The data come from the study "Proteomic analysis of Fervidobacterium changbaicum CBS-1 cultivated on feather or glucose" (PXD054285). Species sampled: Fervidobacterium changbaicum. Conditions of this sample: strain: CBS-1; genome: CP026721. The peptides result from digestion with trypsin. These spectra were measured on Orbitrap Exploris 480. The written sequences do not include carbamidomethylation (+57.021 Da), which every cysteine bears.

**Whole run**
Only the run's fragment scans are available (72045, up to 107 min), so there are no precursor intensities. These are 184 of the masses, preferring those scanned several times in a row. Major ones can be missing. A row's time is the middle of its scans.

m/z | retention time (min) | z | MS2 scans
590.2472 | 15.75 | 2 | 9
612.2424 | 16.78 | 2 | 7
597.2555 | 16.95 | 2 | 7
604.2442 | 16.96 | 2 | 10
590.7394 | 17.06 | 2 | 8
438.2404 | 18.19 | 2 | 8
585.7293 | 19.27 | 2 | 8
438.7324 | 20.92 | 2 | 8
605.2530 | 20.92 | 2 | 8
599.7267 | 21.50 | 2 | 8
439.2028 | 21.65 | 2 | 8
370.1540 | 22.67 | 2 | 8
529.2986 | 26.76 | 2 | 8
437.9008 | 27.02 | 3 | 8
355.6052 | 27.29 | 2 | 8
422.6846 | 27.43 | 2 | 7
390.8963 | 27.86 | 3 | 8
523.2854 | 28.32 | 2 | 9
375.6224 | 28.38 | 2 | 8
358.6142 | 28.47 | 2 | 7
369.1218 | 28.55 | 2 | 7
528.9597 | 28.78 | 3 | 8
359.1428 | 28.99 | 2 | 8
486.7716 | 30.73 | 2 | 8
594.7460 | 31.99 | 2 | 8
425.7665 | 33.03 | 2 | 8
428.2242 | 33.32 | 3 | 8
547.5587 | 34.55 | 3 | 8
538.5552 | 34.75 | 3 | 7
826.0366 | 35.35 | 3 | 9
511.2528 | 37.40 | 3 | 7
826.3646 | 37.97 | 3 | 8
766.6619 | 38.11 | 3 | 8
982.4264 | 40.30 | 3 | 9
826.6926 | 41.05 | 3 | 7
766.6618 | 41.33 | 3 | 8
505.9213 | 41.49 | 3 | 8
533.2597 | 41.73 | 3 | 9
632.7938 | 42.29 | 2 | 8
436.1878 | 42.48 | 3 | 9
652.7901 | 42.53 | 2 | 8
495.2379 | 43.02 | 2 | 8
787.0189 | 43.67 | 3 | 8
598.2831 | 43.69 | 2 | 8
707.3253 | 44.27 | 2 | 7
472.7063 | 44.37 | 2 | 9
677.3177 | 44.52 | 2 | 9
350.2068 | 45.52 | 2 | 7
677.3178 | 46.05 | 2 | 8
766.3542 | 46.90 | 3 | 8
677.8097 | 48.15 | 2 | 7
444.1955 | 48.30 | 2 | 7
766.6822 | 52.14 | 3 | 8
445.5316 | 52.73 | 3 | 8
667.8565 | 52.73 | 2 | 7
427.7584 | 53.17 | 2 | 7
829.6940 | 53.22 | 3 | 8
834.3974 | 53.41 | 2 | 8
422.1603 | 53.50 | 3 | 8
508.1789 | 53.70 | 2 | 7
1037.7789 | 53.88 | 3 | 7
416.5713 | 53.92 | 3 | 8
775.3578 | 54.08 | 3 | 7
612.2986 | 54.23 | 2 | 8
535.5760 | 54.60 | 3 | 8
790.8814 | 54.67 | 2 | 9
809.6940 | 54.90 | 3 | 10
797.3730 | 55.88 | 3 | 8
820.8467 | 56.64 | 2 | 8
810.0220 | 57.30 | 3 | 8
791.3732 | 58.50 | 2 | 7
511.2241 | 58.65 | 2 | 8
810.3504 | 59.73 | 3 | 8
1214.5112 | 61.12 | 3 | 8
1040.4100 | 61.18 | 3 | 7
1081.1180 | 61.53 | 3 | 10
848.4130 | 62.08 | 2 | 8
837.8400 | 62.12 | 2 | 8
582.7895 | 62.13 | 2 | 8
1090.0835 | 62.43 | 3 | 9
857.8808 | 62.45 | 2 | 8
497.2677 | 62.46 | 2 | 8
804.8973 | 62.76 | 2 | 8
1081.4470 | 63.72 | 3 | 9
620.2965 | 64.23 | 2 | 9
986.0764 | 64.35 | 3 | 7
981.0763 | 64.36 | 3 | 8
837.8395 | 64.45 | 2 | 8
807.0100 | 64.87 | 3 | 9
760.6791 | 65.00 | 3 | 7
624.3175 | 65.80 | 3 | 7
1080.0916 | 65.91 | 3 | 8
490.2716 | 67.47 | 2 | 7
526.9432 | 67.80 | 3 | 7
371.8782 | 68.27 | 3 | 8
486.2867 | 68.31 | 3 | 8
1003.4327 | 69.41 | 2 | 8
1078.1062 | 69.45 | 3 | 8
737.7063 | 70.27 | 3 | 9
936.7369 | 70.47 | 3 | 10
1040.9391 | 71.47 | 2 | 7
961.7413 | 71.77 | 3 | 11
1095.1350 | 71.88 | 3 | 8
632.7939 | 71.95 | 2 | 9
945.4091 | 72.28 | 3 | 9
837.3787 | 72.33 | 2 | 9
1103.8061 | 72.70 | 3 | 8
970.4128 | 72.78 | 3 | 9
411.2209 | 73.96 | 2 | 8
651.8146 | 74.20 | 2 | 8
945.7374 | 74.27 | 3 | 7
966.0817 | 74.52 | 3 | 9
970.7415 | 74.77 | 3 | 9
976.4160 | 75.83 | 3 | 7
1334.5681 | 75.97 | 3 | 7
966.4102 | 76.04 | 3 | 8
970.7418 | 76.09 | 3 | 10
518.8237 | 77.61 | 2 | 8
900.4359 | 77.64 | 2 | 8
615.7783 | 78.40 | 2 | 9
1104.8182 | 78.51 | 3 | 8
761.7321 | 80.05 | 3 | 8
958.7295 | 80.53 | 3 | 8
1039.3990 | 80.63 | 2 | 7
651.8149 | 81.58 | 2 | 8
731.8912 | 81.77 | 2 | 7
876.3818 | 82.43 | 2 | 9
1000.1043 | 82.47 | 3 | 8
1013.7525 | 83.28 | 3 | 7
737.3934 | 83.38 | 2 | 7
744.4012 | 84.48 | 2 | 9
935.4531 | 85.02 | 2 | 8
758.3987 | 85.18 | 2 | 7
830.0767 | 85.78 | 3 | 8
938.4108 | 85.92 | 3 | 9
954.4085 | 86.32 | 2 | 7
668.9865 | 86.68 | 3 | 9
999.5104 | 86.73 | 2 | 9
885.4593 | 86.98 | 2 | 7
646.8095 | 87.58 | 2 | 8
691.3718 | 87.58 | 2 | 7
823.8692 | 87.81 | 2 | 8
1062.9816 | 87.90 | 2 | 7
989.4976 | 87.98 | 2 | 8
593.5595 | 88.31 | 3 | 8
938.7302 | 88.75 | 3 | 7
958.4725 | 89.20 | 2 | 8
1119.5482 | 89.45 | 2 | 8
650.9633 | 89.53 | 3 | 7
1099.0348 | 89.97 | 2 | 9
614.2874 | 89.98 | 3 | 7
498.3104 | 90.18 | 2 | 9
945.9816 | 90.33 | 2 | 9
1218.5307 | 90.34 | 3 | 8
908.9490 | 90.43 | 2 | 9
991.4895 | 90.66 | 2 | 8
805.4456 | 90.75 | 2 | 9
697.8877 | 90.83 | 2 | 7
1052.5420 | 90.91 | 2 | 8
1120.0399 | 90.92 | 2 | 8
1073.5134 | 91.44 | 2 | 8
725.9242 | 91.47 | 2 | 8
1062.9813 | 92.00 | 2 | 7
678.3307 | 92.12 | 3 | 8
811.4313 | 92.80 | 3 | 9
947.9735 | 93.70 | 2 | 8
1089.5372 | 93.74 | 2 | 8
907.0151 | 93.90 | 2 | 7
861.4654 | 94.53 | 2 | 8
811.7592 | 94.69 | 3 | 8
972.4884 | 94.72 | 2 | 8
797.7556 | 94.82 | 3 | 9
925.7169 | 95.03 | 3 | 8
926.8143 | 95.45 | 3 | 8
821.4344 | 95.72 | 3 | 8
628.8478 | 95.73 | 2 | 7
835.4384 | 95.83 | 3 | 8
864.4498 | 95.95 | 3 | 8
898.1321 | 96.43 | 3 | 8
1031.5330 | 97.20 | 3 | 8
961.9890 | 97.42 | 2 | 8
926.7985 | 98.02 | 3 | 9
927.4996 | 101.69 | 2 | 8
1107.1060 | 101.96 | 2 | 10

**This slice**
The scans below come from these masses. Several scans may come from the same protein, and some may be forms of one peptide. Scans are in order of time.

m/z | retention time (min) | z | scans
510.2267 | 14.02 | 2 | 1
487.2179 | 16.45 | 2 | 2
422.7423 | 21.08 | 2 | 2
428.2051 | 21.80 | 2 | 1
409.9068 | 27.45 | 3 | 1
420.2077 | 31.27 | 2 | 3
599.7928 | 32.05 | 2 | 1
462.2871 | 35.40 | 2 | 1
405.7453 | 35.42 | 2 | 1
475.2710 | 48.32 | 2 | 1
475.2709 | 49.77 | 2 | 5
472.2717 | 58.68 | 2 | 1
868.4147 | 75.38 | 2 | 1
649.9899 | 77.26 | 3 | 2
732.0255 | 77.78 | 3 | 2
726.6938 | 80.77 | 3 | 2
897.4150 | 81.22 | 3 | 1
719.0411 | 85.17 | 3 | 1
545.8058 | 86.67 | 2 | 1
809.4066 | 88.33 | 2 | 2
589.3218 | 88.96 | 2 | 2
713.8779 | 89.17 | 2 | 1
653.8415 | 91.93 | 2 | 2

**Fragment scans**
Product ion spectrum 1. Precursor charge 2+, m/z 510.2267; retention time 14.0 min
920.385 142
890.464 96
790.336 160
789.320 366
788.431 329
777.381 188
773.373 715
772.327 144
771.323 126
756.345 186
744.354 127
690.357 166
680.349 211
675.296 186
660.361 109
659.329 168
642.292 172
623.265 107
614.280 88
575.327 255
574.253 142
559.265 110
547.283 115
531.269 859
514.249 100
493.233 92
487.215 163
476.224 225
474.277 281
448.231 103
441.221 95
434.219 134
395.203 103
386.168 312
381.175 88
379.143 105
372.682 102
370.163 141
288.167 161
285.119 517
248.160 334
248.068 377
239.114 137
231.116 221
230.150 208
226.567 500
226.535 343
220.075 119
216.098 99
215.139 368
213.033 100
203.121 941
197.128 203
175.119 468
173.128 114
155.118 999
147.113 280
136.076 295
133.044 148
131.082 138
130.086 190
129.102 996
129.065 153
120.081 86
Best hit: VMNTSTTHE
Chance of being right: 95%
Assigned peaks: y2 (285.119); y3 (386.168); y4 (487.215); y5 (574.253); y6 (675.296); y8 (920.385); b2 (231.116); y7-H2O (771.323); a2 (203.121)

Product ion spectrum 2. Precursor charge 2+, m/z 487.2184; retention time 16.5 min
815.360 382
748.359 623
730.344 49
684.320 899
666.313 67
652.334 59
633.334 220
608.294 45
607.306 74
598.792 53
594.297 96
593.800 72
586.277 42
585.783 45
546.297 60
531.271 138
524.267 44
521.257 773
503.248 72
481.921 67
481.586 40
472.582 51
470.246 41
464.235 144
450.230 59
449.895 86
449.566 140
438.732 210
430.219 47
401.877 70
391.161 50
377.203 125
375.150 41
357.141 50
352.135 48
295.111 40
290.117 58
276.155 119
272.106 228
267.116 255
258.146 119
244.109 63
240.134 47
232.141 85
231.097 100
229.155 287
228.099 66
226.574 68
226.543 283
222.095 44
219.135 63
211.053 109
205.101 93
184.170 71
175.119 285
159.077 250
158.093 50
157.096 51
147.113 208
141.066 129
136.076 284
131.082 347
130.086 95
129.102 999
Best hit: GTMYGSTEK
Chance of being right: 99%
Assigned peaks: y1 (147.113); y2 (276.155); y3 (377.203); y4 (464.235); y5 (521.257); y6 (684.320); y7 (815.360); b2 (159.077); b3 (290.117); y1-H2O (129.102); y1-NH3 (130.086); y2-H2O (258.146); y5-H2O (503.248); y6-H2O (666.313); b2-H2O (141.066); b3-H2O (272.106); a2 (131.082); internal TE (231.097); internal MY-CO (267.116); internal MY (295.111); internal MYG (352.135); internal GSTE (375.150); Imm-Y (136.076)

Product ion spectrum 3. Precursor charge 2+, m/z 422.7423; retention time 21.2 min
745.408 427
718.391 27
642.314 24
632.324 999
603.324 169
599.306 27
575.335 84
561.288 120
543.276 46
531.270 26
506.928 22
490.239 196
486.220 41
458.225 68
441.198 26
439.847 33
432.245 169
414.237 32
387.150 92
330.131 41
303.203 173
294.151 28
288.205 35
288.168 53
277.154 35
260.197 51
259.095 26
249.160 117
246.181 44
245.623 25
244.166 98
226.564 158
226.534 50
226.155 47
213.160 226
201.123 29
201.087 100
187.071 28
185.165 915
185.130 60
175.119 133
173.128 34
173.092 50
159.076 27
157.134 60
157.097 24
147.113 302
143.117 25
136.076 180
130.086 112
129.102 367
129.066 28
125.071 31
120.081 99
Best hit: VLAEEGVK
Chance of being right: 99%
Assigned peaks: y1 (147.113); y2 (246.181); y3 (303.203); y4 (432.245); y5 (561.288); y6 (632.324); y7 (745.408); b2 (213.160); b6 (599.306); y1-H2O (129.102); y1-NH3 (130.086); y4-H2O (414.237); y5-H2O (543.276); a2 (185.165); internal GV (157.097); internal LA-CO (157.134); internal EG-CO (159.076); internal AE-CO (173.092); internal LA (185.130); internal EG (187.071); internal AE (201.087); internal AEE (330.131); internal AEEG (387.150)

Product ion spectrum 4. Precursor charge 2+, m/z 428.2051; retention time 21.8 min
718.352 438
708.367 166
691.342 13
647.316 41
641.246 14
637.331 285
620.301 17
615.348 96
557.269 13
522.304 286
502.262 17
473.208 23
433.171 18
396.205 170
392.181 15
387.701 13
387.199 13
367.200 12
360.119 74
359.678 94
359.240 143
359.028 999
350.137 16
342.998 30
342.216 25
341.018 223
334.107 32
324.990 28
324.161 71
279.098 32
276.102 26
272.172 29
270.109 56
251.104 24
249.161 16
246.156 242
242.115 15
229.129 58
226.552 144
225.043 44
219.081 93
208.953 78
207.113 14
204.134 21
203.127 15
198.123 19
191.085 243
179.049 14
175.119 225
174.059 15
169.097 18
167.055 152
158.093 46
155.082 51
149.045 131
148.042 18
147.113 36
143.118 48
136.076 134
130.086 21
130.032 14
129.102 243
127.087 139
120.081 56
Best hit: M[Oxidation]ADYIAR
Chance of being right: 99%
Assigned peaks: y1 (175.119); y2 (246.156); y3 (359.240); y4 (522.304); y5 (637.331); y6 (708.367); b2 (219.081); b3 (334.107); y1-NH3 (158.093); y2-NH3 (229.129); y3-NH3 (342.216); y5-NH3 (620.301); y6-NH3 (691.342); b2-CH4SO (155.082); b3-CH4SO (270.109); b4-CH4SO (433.171); a2 (191.085); precursor-CH4SO++ (396.205); internal ADY (350.137); internal DYI (392.181); Imm-Y (136.076)

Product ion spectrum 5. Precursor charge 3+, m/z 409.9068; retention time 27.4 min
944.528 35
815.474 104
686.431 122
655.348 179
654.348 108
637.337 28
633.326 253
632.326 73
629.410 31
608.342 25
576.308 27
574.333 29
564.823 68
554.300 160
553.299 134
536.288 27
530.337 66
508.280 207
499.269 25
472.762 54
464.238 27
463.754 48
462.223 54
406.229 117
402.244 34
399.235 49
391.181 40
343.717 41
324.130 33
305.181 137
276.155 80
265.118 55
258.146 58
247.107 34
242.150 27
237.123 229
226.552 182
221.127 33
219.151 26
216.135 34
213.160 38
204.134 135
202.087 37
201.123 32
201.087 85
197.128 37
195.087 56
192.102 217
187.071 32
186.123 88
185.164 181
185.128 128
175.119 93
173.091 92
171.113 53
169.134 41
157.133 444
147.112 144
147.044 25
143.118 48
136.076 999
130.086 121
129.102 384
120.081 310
Against scan 3, this peptide measures about 383.23 Da heavier. Shared peaks include that scan's b2. Moved by the same mass: that scan's y1 to 530.337 (y4 here), y2 to 629.410 (y5 here), y3 to 686.431 (y6 here), y4 to 815.474 (y7 here).
Best hit: VLAEEGVKNIR
Chance of being right: 99%
Assigned peaks: y1 (175.119); y3 (402.244); y4 (530.337); y5 (629.410); y6 (686.431); y6++ (343.717); y7 (815.474); y8++ (472.762); y9++ (508.280); y10++ (564.823); b2 (213.160); y7-H2O++ (399.235); y8-H2O++ (463.754); a2 (185.164)
Probable co-eluting peptide: ALGIADEK [z=2] - y1 (147.112); b2 (185.128); b3 (242.150); y2 (276.155); y3 (391.181); y4 (462.223); y6 (632.326)

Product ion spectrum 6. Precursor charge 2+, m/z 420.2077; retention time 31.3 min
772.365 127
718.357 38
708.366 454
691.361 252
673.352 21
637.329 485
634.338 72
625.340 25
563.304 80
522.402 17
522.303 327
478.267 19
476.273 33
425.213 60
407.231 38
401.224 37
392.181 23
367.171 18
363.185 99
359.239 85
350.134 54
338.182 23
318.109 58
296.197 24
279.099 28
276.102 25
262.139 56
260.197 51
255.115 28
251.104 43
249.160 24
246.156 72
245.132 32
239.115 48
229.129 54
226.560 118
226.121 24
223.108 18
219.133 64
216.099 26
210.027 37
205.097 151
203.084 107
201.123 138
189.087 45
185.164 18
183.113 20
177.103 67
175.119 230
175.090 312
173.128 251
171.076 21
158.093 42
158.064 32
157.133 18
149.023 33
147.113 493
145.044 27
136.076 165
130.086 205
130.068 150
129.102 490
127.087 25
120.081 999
Against scan 4, this peptide measures about 15.99 Da lighter. Recurring here: scan 4's y1, y2, y3, y4, y5 and y6. Moved by the same mass: scan 4's b2 to 203.084, b3 to 318.109.
Best hit: MADYIAR
Chance of being right: 99%
Assigned peaks: y1 (175.119); y2 (246.156); y3 (359.239); y4 (522.303); y5 (637.329); y6 (708.366); b2 (203.084); b3 (318.109); y1-NH3 (158.093); y2-NH3 (229.129); a2 (175.090); internal ADY (350.134); internal DYI (392.181); Imm-Y (136.076)

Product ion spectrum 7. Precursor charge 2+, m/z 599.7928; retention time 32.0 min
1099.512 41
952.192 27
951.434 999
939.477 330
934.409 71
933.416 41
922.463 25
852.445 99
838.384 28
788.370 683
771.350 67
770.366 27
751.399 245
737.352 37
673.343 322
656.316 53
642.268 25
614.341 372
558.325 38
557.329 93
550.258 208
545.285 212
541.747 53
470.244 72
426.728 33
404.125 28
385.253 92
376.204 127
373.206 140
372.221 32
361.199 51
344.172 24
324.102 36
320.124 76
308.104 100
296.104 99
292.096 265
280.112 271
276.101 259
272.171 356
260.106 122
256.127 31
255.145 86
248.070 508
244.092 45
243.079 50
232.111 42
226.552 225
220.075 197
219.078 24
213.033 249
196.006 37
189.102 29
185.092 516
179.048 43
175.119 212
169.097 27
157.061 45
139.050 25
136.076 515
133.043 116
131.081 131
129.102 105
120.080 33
Best hit: VCSTHGPVWR
Chance of being right: 99%
Assigned peaks: y1 (175.119); y2 (361.199); y5 (614.341); y6 (751.399); y6++ (376.204); y7 (852.445); y7++ (426.728); y8 (939.477); y8++ (470.244); y9 (1099.512); y9++ (550.258); b2 (260.106); b6 (642.268); b8 (838.384); y2-NH3 (344.172); y9-NH3++ (541.747); a2 (232.111); Imm-C(cam) (133.043)

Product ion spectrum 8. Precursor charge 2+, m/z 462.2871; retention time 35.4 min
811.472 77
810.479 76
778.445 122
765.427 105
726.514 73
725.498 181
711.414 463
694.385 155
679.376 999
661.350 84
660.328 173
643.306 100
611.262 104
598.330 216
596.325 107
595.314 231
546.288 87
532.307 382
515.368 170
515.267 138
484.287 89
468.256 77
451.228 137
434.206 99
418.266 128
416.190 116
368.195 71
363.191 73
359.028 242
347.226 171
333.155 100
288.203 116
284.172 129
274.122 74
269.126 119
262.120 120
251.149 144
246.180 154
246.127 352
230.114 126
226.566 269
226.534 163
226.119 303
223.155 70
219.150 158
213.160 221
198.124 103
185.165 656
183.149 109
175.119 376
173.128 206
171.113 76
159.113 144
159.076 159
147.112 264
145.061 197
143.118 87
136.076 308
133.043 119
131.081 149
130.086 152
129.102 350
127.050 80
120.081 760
Best hit: LVINLSHK
Chance of being right: 99%
Assigned peaks: y1 (147.112); y2 (284.172); y4 (484.287); y5 (598.330); y6 (711.414); y7 (810.479); b2 (213.160); y1-H2O (129.102); y1-NH3 (130.086); y6-NH3 (694.385); a2 (185.165)

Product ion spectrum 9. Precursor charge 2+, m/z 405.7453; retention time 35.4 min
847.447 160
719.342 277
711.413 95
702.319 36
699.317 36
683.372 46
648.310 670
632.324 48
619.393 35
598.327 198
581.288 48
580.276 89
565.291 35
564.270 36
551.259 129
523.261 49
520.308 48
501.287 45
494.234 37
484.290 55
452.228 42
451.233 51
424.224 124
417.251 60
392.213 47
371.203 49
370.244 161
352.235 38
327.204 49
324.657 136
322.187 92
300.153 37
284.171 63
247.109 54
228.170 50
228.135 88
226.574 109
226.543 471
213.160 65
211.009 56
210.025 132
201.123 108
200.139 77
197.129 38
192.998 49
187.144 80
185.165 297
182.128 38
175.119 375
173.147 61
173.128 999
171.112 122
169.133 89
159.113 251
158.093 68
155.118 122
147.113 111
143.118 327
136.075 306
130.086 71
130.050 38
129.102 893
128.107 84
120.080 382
Compared with scan 8, the neutral mass is about 113.08 Da lighter. The peaks in common include scan 8's y1, y2, y4, y5 and y6.
Best hit: VINLSHK
Chance of being right: 85%
Other possibilities: something else (15%)
Assigned peaks: y1 (147.113); y2 (284.171); y3 (371.203); y4 (484.290); y5 (598.327); y6 (711.413); b2 (213.160); b3 (327.204); y1-H2O (129.102); y1-NH3 (130.086); a2 (185.165)

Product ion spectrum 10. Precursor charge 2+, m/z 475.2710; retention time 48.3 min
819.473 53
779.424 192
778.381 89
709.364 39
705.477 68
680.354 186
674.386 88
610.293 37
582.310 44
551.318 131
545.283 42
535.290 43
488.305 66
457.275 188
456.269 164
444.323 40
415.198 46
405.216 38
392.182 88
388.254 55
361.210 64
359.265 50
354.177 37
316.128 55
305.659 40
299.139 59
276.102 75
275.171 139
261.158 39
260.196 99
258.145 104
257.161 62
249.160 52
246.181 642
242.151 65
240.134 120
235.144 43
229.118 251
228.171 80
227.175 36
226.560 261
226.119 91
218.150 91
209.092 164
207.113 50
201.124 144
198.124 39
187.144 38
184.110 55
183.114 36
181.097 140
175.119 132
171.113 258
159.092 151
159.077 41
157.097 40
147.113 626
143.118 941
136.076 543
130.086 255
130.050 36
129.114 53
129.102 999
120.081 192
Best hit: GLVEYIQK
Chance of being right: 99%
Assigned peaks: y1 (147.113); y2 (275.171); y3 (388.254); y4 (551.318); y5 (680.354); y6 (779.424); b2 (171.113); y1-H2O (129.102); y1-NH3 (130.086); y2-H2O (257.161); y2-NH3 (258.145); a2 (143.118); internal VEY (392.182); Imm-Y (136.076)

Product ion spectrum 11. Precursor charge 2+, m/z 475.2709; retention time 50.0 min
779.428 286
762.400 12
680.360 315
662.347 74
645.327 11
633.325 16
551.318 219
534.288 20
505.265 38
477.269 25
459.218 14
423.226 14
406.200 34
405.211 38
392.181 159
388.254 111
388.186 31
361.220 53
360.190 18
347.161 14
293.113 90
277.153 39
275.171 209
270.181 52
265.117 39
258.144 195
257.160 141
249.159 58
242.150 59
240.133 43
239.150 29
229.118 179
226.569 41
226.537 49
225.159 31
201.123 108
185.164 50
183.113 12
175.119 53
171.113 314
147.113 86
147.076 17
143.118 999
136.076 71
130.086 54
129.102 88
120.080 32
The same precursor as scan 10, but 2 min later. Shared peaks include scan 10's b2, y1, y2, y3, y4, y5 and y6.
Best hit: GLVEYIQK
Chance of being right: 99%
Assigned peaks: y1 (147.113); y2 (275.171); y3 (388.254); y4 (551.318); y5 (680.360); y6 (779.428); b2 (171.113); b3 (270.181); y1-H2O (129.102); y1-NH3 (130.086); y2-H2O (257.160); y2-NH3 (258.144); y4-NH3 (534.288); y5-H2O (662.347); y6-NH3 (762.400); a2 (143.118); internal VE-CO (201.123); internal VE (229.118); internal IQ (242.150); internal YI-CO (249.159); internal EY-CO (265.117); internal YI (277.153); internal EY (293.113); internal VEY (392.181); internal YIQ (405.211); internal LVEY (505.265); Imm-Y (136.076)

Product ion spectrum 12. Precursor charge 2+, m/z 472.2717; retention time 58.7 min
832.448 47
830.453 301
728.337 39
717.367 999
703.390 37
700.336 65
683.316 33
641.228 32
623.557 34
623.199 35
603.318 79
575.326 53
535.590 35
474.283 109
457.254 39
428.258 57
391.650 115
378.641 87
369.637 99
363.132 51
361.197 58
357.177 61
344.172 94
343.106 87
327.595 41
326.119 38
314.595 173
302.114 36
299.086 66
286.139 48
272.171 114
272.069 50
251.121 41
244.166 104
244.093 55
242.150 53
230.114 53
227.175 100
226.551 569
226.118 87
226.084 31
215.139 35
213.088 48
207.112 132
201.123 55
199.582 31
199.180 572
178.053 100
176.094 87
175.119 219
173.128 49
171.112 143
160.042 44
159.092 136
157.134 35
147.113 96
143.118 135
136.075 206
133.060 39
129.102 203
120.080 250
Best hit: IINEIWR
Chance of being right: 99%
Assigned peaks: y1 (175.119); y2 (361.197); y3 (474.283); y4 (603.318); y5 (717.367); y6 (830.453); b2 (227.175); y2-NH3 (344.172); y3-NH3 (457.254); y5-NH3 (700.336); a2 (199.180); internal NE-H2O (226.084); internal NE (244.093); internal INE (357.177); Imm-W (159.092)

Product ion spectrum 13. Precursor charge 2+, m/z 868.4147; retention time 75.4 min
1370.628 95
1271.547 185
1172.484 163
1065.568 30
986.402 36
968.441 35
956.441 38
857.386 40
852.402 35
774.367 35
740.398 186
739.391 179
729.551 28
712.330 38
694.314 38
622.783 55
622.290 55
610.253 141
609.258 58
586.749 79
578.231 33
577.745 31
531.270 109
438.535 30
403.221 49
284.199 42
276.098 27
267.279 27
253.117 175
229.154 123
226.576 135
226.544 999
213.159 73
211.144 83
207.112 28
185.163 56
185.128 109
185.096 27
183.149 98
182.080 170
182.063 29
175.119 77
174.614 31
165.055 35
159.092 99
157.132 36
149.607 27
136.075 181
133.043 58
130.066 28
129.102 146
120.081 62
Best hit: WSKYEYEEGVVIAY
Chance of being right: 99%
Assigned peaks: y1 (182.080); y2 (253.117); b5 (694.314); b6 (857.386); b9 (1172.484); b9++ (586.749); b10 (1271.547); b11 (1370.628); b9-H2O++ (577.745); b9-NH3++ (578.231); Imm-Y (136.075); Imm-W (159.092)

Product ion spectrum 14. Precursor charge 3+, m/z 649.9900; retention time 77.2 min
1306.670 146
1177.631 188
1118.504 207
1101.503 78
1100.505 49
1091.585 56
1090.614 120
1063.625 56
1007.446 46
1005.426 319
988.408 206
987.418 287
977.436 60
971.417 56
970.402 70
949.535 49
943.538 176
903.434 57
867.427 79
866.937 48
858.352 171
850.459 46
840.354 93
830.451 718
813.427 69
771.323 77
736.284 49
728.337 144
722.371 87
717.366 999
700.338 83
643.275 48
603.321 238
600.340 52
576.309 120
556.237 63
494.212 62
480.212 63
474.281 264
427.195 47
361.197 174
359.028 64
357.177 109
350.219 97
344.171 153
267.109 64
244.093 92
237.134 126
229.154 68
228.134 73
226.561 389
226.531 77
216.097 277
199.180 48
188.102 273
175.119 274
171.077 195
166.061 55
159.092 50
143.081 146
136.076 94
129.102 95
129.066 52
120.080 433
Relative to scan 12, this peptide measures about 1004.42 Da heavier. Recurring here: scan 12's y1, y2, y3, y4, y5 and y6.
Best hit: NTSTTHESFIINEIWR
Chance of being right: 99%
Assigned peaks: y1 (175.119); y2 (361.197); y3 (474.281); y4 (603.321); y5 (717.366); y6 (830.451); y7 (943.538); y8 (1090.614); y9 (1177.631); y10 (1306.670); y11++ (722.371); y14++ (866.937); b2 (216.097); b7 (771.323); b8 (858.352); b9 (1005.426); b10 (1118.504); y2-NH3 (344.171); y5-NH3 (700.338); y6-NH3 (813.427); b8-H2O (840.354); b9-H2O (987.418); b9-NH3 (988.408); b9-H2O++ (494.212); b10-H2O (1100.505); a2 (188.102); a9 (977.436); internal IN (228.134); internal NE (244.093); internal HE (267.109); internal INE (357.177); internal STTH (427.195); Imm-F (120.080); Imm-W (159.092)

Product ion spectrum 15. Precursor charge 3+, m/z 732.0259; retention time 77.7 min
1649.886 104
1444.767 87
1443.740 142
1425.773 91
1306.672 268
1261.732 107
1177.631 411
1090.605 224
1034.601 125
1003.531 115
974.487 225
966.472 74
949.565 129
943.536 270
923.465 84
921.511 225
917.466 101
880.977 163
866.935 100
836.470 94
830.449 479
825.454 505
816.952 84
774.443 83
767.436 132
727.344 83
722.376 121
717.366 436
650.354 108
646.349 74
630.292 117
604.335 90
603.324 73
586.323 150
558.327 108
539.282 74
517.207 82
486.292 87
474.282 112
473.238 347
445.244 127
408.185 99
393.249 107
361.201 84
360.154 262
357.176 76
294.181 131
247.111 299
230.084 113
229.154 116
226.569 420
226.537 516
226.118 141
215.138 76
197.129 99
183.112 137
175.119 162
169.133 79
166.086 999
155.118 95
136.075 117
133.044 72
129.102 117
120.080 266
Compared with scan 14, this peptide measures about 246.11 Da heavier. Shared peaks include scan 14's y5, y6, y7, y8, y9, y10, y11++ and y14++.
Best hit: VM[Oxidation]NTSTTHESFIINEIWR
Chance of being right: 99%
Assigned peaks: y1 (175.119); y2 (361.201); y3 (474.282); y4 (603.324); y5 (717.366); y6 (830.449); y7 (943.536); y8 (1090.605); y9 (1177.631); y10 (1306.672); y11 (1443.740); y11++ (722.376); y14++ (866.935); y15++ (917.466); y16++ (974.487); b2 (247.111); b2-CH4SO (183.112); internal INE (357.176); Imm-F (120.080)

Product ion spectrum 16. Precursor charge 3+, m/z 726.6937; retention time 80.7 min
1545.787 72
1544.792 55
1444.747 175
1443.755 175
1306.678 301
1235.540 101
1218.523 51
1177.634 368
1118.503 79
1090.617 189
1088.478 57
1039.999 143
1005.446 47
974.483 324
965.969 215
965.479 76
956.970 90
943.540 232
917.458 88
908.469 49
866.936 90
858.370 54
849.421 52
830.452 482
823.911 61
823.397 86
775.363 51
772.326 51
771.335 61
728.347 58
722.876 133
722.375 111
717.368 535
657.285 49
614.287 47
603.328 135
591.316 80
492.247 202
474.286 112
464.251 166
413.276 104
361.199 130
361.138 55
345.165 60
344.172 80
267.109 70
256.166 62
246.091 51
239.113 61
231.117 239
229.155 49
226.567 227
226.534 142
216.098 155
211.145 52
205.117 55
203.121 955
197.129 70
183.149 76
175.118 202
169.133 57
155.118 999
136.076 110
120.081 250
Against scan 15, the neutral mass is about 16.00 Da lighter. The peaks in common include that scan's y8, y9, y10, y11, y11++, y14++, y15++ and y16++. Shifted by that mass: that scan's b2 to 231.117.
Best hit: VMNTSTTHESFIINEIWR
Chance of being right: 99%
Assigned peaks: y1 (175.118); y2 (361.199); y3 (474.286); y4 (603.328); y5 (717.368); y6 (830.452); y7 (943.540); y8 (1090.617); y9 (1177.634); y10 (1306.678); y11 (1443.755); y11++ (722.375); y12 (1544.792); y14++ (866.936); y15++ (917.458); y16++ (974.483); y17++ (1039.999); b2 (231.117); b3 (345.165); b10 (1088.478); b11 (1235.540); y2-NH3 (344.172); y15-H2O++ (908.469); y16-H2O++ (965.479); y16-NH3++ (965.969); b11-NH3 (1218.523); a2 (203.121); internal NT (216.098); internal TH (239.113); internal MN (246.091); internal HE (267.109); Imm-F (120.081); y11++ M+1 (722.876); y11 M+1 (1444.747); y12 M+1 (1545.787)

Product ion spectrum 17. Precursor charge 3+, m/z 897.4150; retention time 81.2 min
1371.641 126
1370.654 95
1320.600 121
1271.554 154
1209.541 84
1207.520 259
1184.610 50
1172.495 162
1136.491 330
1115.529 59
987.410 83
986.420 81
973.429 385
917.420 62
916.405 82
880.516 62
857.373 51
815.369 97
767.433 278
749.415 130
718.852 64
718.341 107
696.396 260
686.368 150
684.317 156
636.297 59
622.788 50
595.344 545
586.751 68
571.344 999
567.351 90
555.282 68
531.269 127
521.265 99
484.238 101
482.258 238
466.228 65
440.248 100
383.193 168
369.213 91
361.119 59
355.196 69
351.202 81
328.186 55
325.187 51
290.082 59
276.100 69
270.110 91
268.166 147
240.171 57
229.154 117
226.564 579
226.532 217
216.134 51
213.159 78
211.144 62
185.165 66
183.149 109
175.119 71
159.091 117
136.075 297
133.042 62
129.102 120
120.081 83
Against scan 13, this peptide measures about 954.41 Da heavier. The peaks in common include that scan's b6, b9, b9++ and b10. Shifted by that mass: that scan's y1 to 1136.491 (y10 here), y2 to 1207.520 (y11 here).
Best hit: WSKYEYEEGVVIAYGTMYGSTEK
Chance of being right: 99%
Assigned peaks: y5 (521.265); y6 (684.317); y7 (815.369); y8 (916.405); y9 (973.429); y10 (1136.491); y11 (1207.520); y12 (1320.600); y17++ (917.420); b6 (857.373); b7 (986.420); b9 (1172.495); b9++ (586.751); b10 (1271.554); y1-H2O (129.102); Imm-Y (136.075); Imm-W (159.091)

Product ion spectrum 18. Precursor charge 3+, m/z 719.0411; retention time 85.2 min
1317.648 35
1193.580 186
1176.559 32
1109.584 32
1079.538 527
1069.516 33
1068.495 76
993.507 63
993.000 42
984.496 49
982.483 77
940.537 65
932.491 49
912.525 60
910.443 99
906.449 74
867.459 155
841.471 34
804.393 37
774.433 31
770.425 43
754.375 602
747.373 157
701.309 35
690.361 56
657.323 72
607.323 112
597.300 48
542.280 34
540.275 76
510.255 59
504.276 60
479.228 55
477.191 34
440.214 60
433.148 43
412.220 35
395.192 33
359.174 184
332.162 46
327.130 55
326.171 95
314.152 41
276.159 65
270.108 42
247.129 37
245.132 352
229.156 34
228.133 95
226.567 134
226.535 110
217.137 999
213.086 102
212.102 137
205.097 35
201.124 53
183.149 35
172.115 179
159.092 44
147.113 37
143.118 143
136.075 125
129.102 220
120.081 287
Best hit: GLPNRVFGVFGTYGWSGGGVK
Chance of being right: 90%
Assigned peaks: y1 (147.113); y6 (504.276); y7 (690.361); y8 (747.373); y9 (910.443); y11 (1068.495); y19++ (993.000); b8 (841.471); b9 (940.537); y1-H2O (129.102); y2-NH3 (229.156); y19-NH3++ (984.496); a2 (143.118); Imm-F (120.081); Imm-Y (136.075); Imm-W (159.092); y19++ M+1 (993.507)

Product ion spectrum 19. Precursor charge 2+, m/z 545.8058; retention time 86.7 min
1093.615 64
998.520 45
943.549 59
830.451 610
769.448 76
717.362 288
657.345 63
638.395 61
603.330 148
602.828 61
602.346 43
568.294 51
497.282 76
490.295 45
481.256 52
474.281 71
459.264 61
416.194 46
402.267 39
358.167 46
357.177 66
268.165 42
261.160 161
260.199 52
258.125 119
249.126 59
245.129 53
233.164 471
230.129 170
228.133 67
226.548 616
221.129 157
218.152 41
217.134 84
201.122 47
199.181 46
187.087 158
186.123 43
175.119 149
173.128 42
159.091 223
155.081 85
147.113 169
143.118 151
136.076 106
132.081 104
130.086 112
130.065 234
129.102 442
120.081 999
Against scan 12, this peptide measures about 147.07 Da heavier. The peaks in common include scan 12's y1, y3, y4, y5 and y6.
Best hit: FIINEIWR
Chance of being right: 99%
Assigned peaks: y1 (175.119); y3 (474.281); y4 (603.330); y5 (717.362); y6 (830.451); y7 (943.549); b2 (261.160); a2 (233.164); internal IN (228.133); internal INE (357.177); Imm-F (120.081); Imm-W (159.091)

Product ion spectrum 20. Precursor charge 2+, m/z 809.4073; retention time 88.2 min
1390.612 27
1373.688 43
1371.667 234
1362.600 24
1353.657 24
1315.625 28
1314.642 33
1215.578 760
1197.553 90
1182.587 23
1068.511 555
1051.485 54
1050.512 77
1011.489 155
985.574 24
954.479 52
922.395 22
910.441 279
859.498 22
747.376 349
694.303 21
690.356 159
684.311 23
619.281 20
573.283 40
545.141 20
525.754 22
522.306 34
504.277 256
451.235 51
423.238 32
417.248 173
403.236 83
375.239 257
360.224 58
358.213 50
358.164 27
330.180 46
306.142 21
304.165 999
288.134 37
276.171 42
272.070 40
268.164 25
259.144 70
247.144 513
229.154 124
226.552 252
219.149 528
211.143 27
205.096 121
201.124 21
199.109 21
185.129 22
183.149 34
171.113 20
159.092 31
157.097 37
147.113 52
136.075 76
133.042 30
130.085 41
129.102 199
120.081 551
Compared with scan 18, the neutral mass is about 537.30 Da lighter. Shared peaks include scan 18's y1, y6, y7, y8, y9 and y11. Moved by the same mass: that scan's b8 to 304.165 (b3 here), b9 to 403.236 (b4 here).
Best hit: VFGVFGTYGWSGGGVK
Chance of being right: 99%
Assigned peaks: y1 (147.113); y4 (360.224); y5 (417.248); y6 (504.277); y7 (690.356); y8 (747.376); y9 (910.441); y10 (1011.489); y11 (1068.511); y12 (1215.578); y13 (1314.642); y14 (1371.667); b2 (247.144); b3 (304.165); b4 (403.236); y1-H2O (129.102); y1-NH3 (130.085); y2-NH3 (229.154); y11-NH3 (1051.485); y11-H2O++ (525.754); y14-H2O (1353.657); a2 (219.149); a3 (276.171); a4 (375.239); internal GV (157.097); internal FG (205.096); internal FGVF (451.235); Imm-F (120.081); Imm-Y (136.075); Imm-W (159.092)

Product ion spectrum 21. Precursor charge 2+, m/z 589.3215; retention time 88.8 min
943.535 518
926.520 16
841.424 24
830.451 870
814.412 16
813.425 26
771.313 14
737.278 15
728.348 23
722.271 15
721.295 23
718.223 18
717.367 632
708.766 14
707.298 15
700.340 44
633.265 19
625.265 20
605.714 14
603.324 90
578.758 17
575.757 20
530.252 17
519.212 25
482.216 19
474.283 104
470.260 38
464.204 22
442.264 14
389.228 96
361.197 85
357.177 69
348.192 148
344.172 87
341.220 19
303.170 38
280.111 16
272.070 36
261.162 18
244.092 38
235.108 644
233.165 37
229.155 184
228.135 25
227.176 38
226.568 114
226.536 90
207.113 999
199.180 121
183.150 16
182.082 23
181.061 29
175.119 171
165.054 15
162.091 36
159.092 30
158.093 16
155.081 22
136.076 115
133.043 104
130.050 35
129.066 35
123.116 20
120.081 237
Compared with scan 19, the neutral mass is about 87.03 Da heavier. Recurring here: that scan's y1, y3, y4, y5, y6 and y7. Moved by the same mass: that scan's b2 to 348.192 (b3 here).
Best hit: SFIINEIWR
Chance of being right: 99%
Assigned peaks: y1 (175.119); y2 (361.197); y3 (474.283); y4 (603.324); y5 (717.367); y6 (830.451); y7 (943.535); b2 (235.108); b3 (348.192); y1-NH3 (158.093); y2-NH3 (344.172); y5-NH3 (700.340); y6-NH3 (813.425); a2 (207.113); internal II-CO (199.180); internal II (227.176); internal IN (228.135); internal FI-CO (233.165); internal NE (244.092); internal FI (261.162); internal IIN (341.220); internal INE (357.177); internal IINE (470.260); Imm-F (120.081); Imm-W (159.092)

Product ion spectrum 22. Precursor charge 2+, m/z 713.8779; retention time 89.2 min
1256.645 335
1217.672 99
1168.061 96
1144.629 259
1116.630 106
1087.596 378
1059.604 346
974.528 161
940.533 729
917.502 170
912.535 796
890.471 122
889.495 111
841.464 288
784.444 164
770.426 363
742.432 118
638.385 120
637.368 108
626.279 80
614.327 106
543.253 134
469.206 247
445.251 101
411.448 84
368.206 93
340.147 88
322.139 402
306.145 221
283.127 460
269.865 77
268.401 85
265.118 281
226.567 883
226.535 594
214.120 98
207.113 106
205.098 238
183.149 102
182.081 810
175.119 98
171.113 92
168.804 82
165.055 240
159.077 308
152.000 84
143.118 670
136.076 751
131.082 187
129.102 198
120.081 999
Against scan 18, the neutral mass is about 728.36 Da lighter. The peaks in common include scan 18's b8 and b9. Shifted by that mass: scan 18's y9 to 182.081 (y1 here).
Best hit: GLPNRVFGVFGTY
Chance of being right: 99%
Assigned peaks: y1 (182.081); y2 (283.127); y3 (340.147); y11 (1256.645); b2 (171.113); b6 (637.368); b7 (784.444); b8 (841.464); b9 (940.533); b10 (1087.596); b11 (1144.629); y2-H2O (265.118); y3-H2O (322.139); y4-H2O (469.206); b12-H2O++ (614.327); a2 (143.118); a9 (912.535); a10 (1059.604); a11 (1116.630); internal GT-CO (131.082); internal GT (159.077); internal FG (205.098); internal FGT (306.145); internal PNR (368.206); Imm-F (120.081); Imm-Y (136.076)

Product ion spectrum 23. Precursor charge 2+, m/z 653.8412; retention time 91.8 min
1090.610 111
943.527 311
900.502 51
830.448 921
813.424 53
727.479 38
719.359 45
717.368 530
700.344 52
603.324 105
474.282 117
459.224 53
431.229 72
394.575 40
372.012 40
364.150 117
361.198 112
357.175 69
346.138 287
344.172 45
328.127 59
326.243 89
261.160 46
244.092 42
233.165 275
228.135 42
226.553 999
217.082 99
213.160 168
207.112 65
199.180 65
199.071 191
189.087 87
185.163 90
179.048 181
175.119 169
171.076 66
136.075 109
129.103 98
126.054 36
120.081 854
Against scan 21, this peptide measures about 129.04 Da heavier. The peaks in common include that scan's y1, y2, y3, y4, y5, y6 and y7. Moved by the same mass: that scan's b2 to 364.150 (b3 here).
Best hit: ESFIINEIWR
Chance of being right: 99%
Assigned peaks: y1 (175.119); y2 (361.198); y3 (474.282); y4 (603.324); y5 (717.368); y6 (830.448); y7 (943.527); y8 (1090.610); b2 (217.082); b3 (364.150); y2-NH3 (344.172); y5-NH3 (700.344); y6-NH3 (813.424); b2-H2O (199.071); b3-H2O (346.138); b4-H2O (459.224); a2 (189.087); internal IN (228.135); internal FI-CO (233.165); internal NE (244.092); internal FI (261.160); internal INE (357.175); Imm-F (120.081)

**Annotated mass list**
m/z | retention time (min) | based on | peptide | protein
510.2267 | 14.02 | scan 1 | VMNTSTTHE | FprA family A-type flavoprotein (A0ABX5QU41)
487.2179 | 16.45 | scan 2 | GTMYGSTEK | FprA family A-type flavoprotein (A0ABX5QU41)
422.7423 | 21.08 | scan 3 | VLAEEGVK | FprA family A-type flavoprotein (A0ABX5QU41)
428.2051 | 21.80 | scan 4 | M[Oxidation]ADYIAR | FprA family A-type flavoprotein (A0ABX5QU41)
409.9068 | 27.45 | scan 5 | VLAEEGVKNIR | FprA family A-type flavoprotein (A0ABX5QU41)
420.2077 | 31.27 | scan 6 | MADYIAR | FprA family A-type flavoprotein (A0ABX5QU41)
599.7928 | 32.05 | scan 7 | VCSTHGPVWR | FprA family A-type flavoprotein (A0ABX5QU41)
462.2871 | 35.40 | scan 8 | LVINLSHK | FprA family A-type flavoprotein (A0ABX5QU41)
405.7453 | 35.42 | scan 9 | VINLSHK | FprA family A-type flavoprotein (A0ABX5QU41)
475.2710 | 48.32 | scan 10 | GLVEYIQK | FprA family A-type flavoprotein (A0ABX5QU41)
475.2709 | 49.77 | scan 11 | GLVEYIQK | FprA family A-type flavoprotein (A0ABX5QU41)
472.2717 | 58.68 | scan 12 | IINEIWR | FprA family A-type flavoprotein (A0ABX5QU41)
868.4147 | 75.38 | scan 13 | WSKYEYEEGVVIAY | FprA family A-type flavoprotein (A0ABX5QU41)
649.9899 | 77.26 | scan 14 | NTSTTHESFIINEIWR | FprA family A-type flavoprotein (A0ABX5QU41)
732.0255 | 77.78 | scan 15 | VM[Oxidation]NTSTTHESFIINEIWR | FprA family A-type flavoprotein (A0ABX5QU41)
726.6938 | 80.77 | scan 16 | VMNTSTTHESFIINEIWR | FprA family A-type flavoprotein (A0ABX5QU41)
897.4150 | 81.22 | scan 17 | WSKYEYEEGVVIAYGTMYGSTEK | FprA family A-type flavoprotein (A0ABX5QU41)
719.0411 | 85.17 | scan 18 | GLPNRVFGVFGTYGWSGGGVK | FprA family A-type flavoprotein (A0ABX5QU41)
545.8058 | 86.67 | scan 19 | FIINEIWR | FprA family A-type flavoprotein (A0ABX5QU41)
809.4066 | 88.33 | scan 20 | VFGVFGTYGWSGGGVK | FprA family A-type flavoprotein (A0ABX5QU41)
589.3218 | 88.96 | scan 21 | SFIINEIWR | FprA family A-type flavoprotein (A0ABX5QU41)
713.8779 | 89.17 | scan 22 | GLPNRVFGVFGTY | FprA family A-type flavoprotein (A0ABX5QU41)
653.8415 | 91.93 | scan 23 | ESFIINEIWR | FprA family A-type flavoprotein (A0ABX5QU41)

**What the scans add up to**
- Scans 1, 2, 3, 4, 5, 6, 7, 8, 9, 10, 11, 12, 13, 14, 15, 16, 17, 18, 19, 20, 21, 22 and 23: 20 peptides of FprA family A-type flavoprotein (CBS1_09745, A0ABX5QU41). These scans cover residues 221-230, 243-301 and 323-359 of its 397 residues.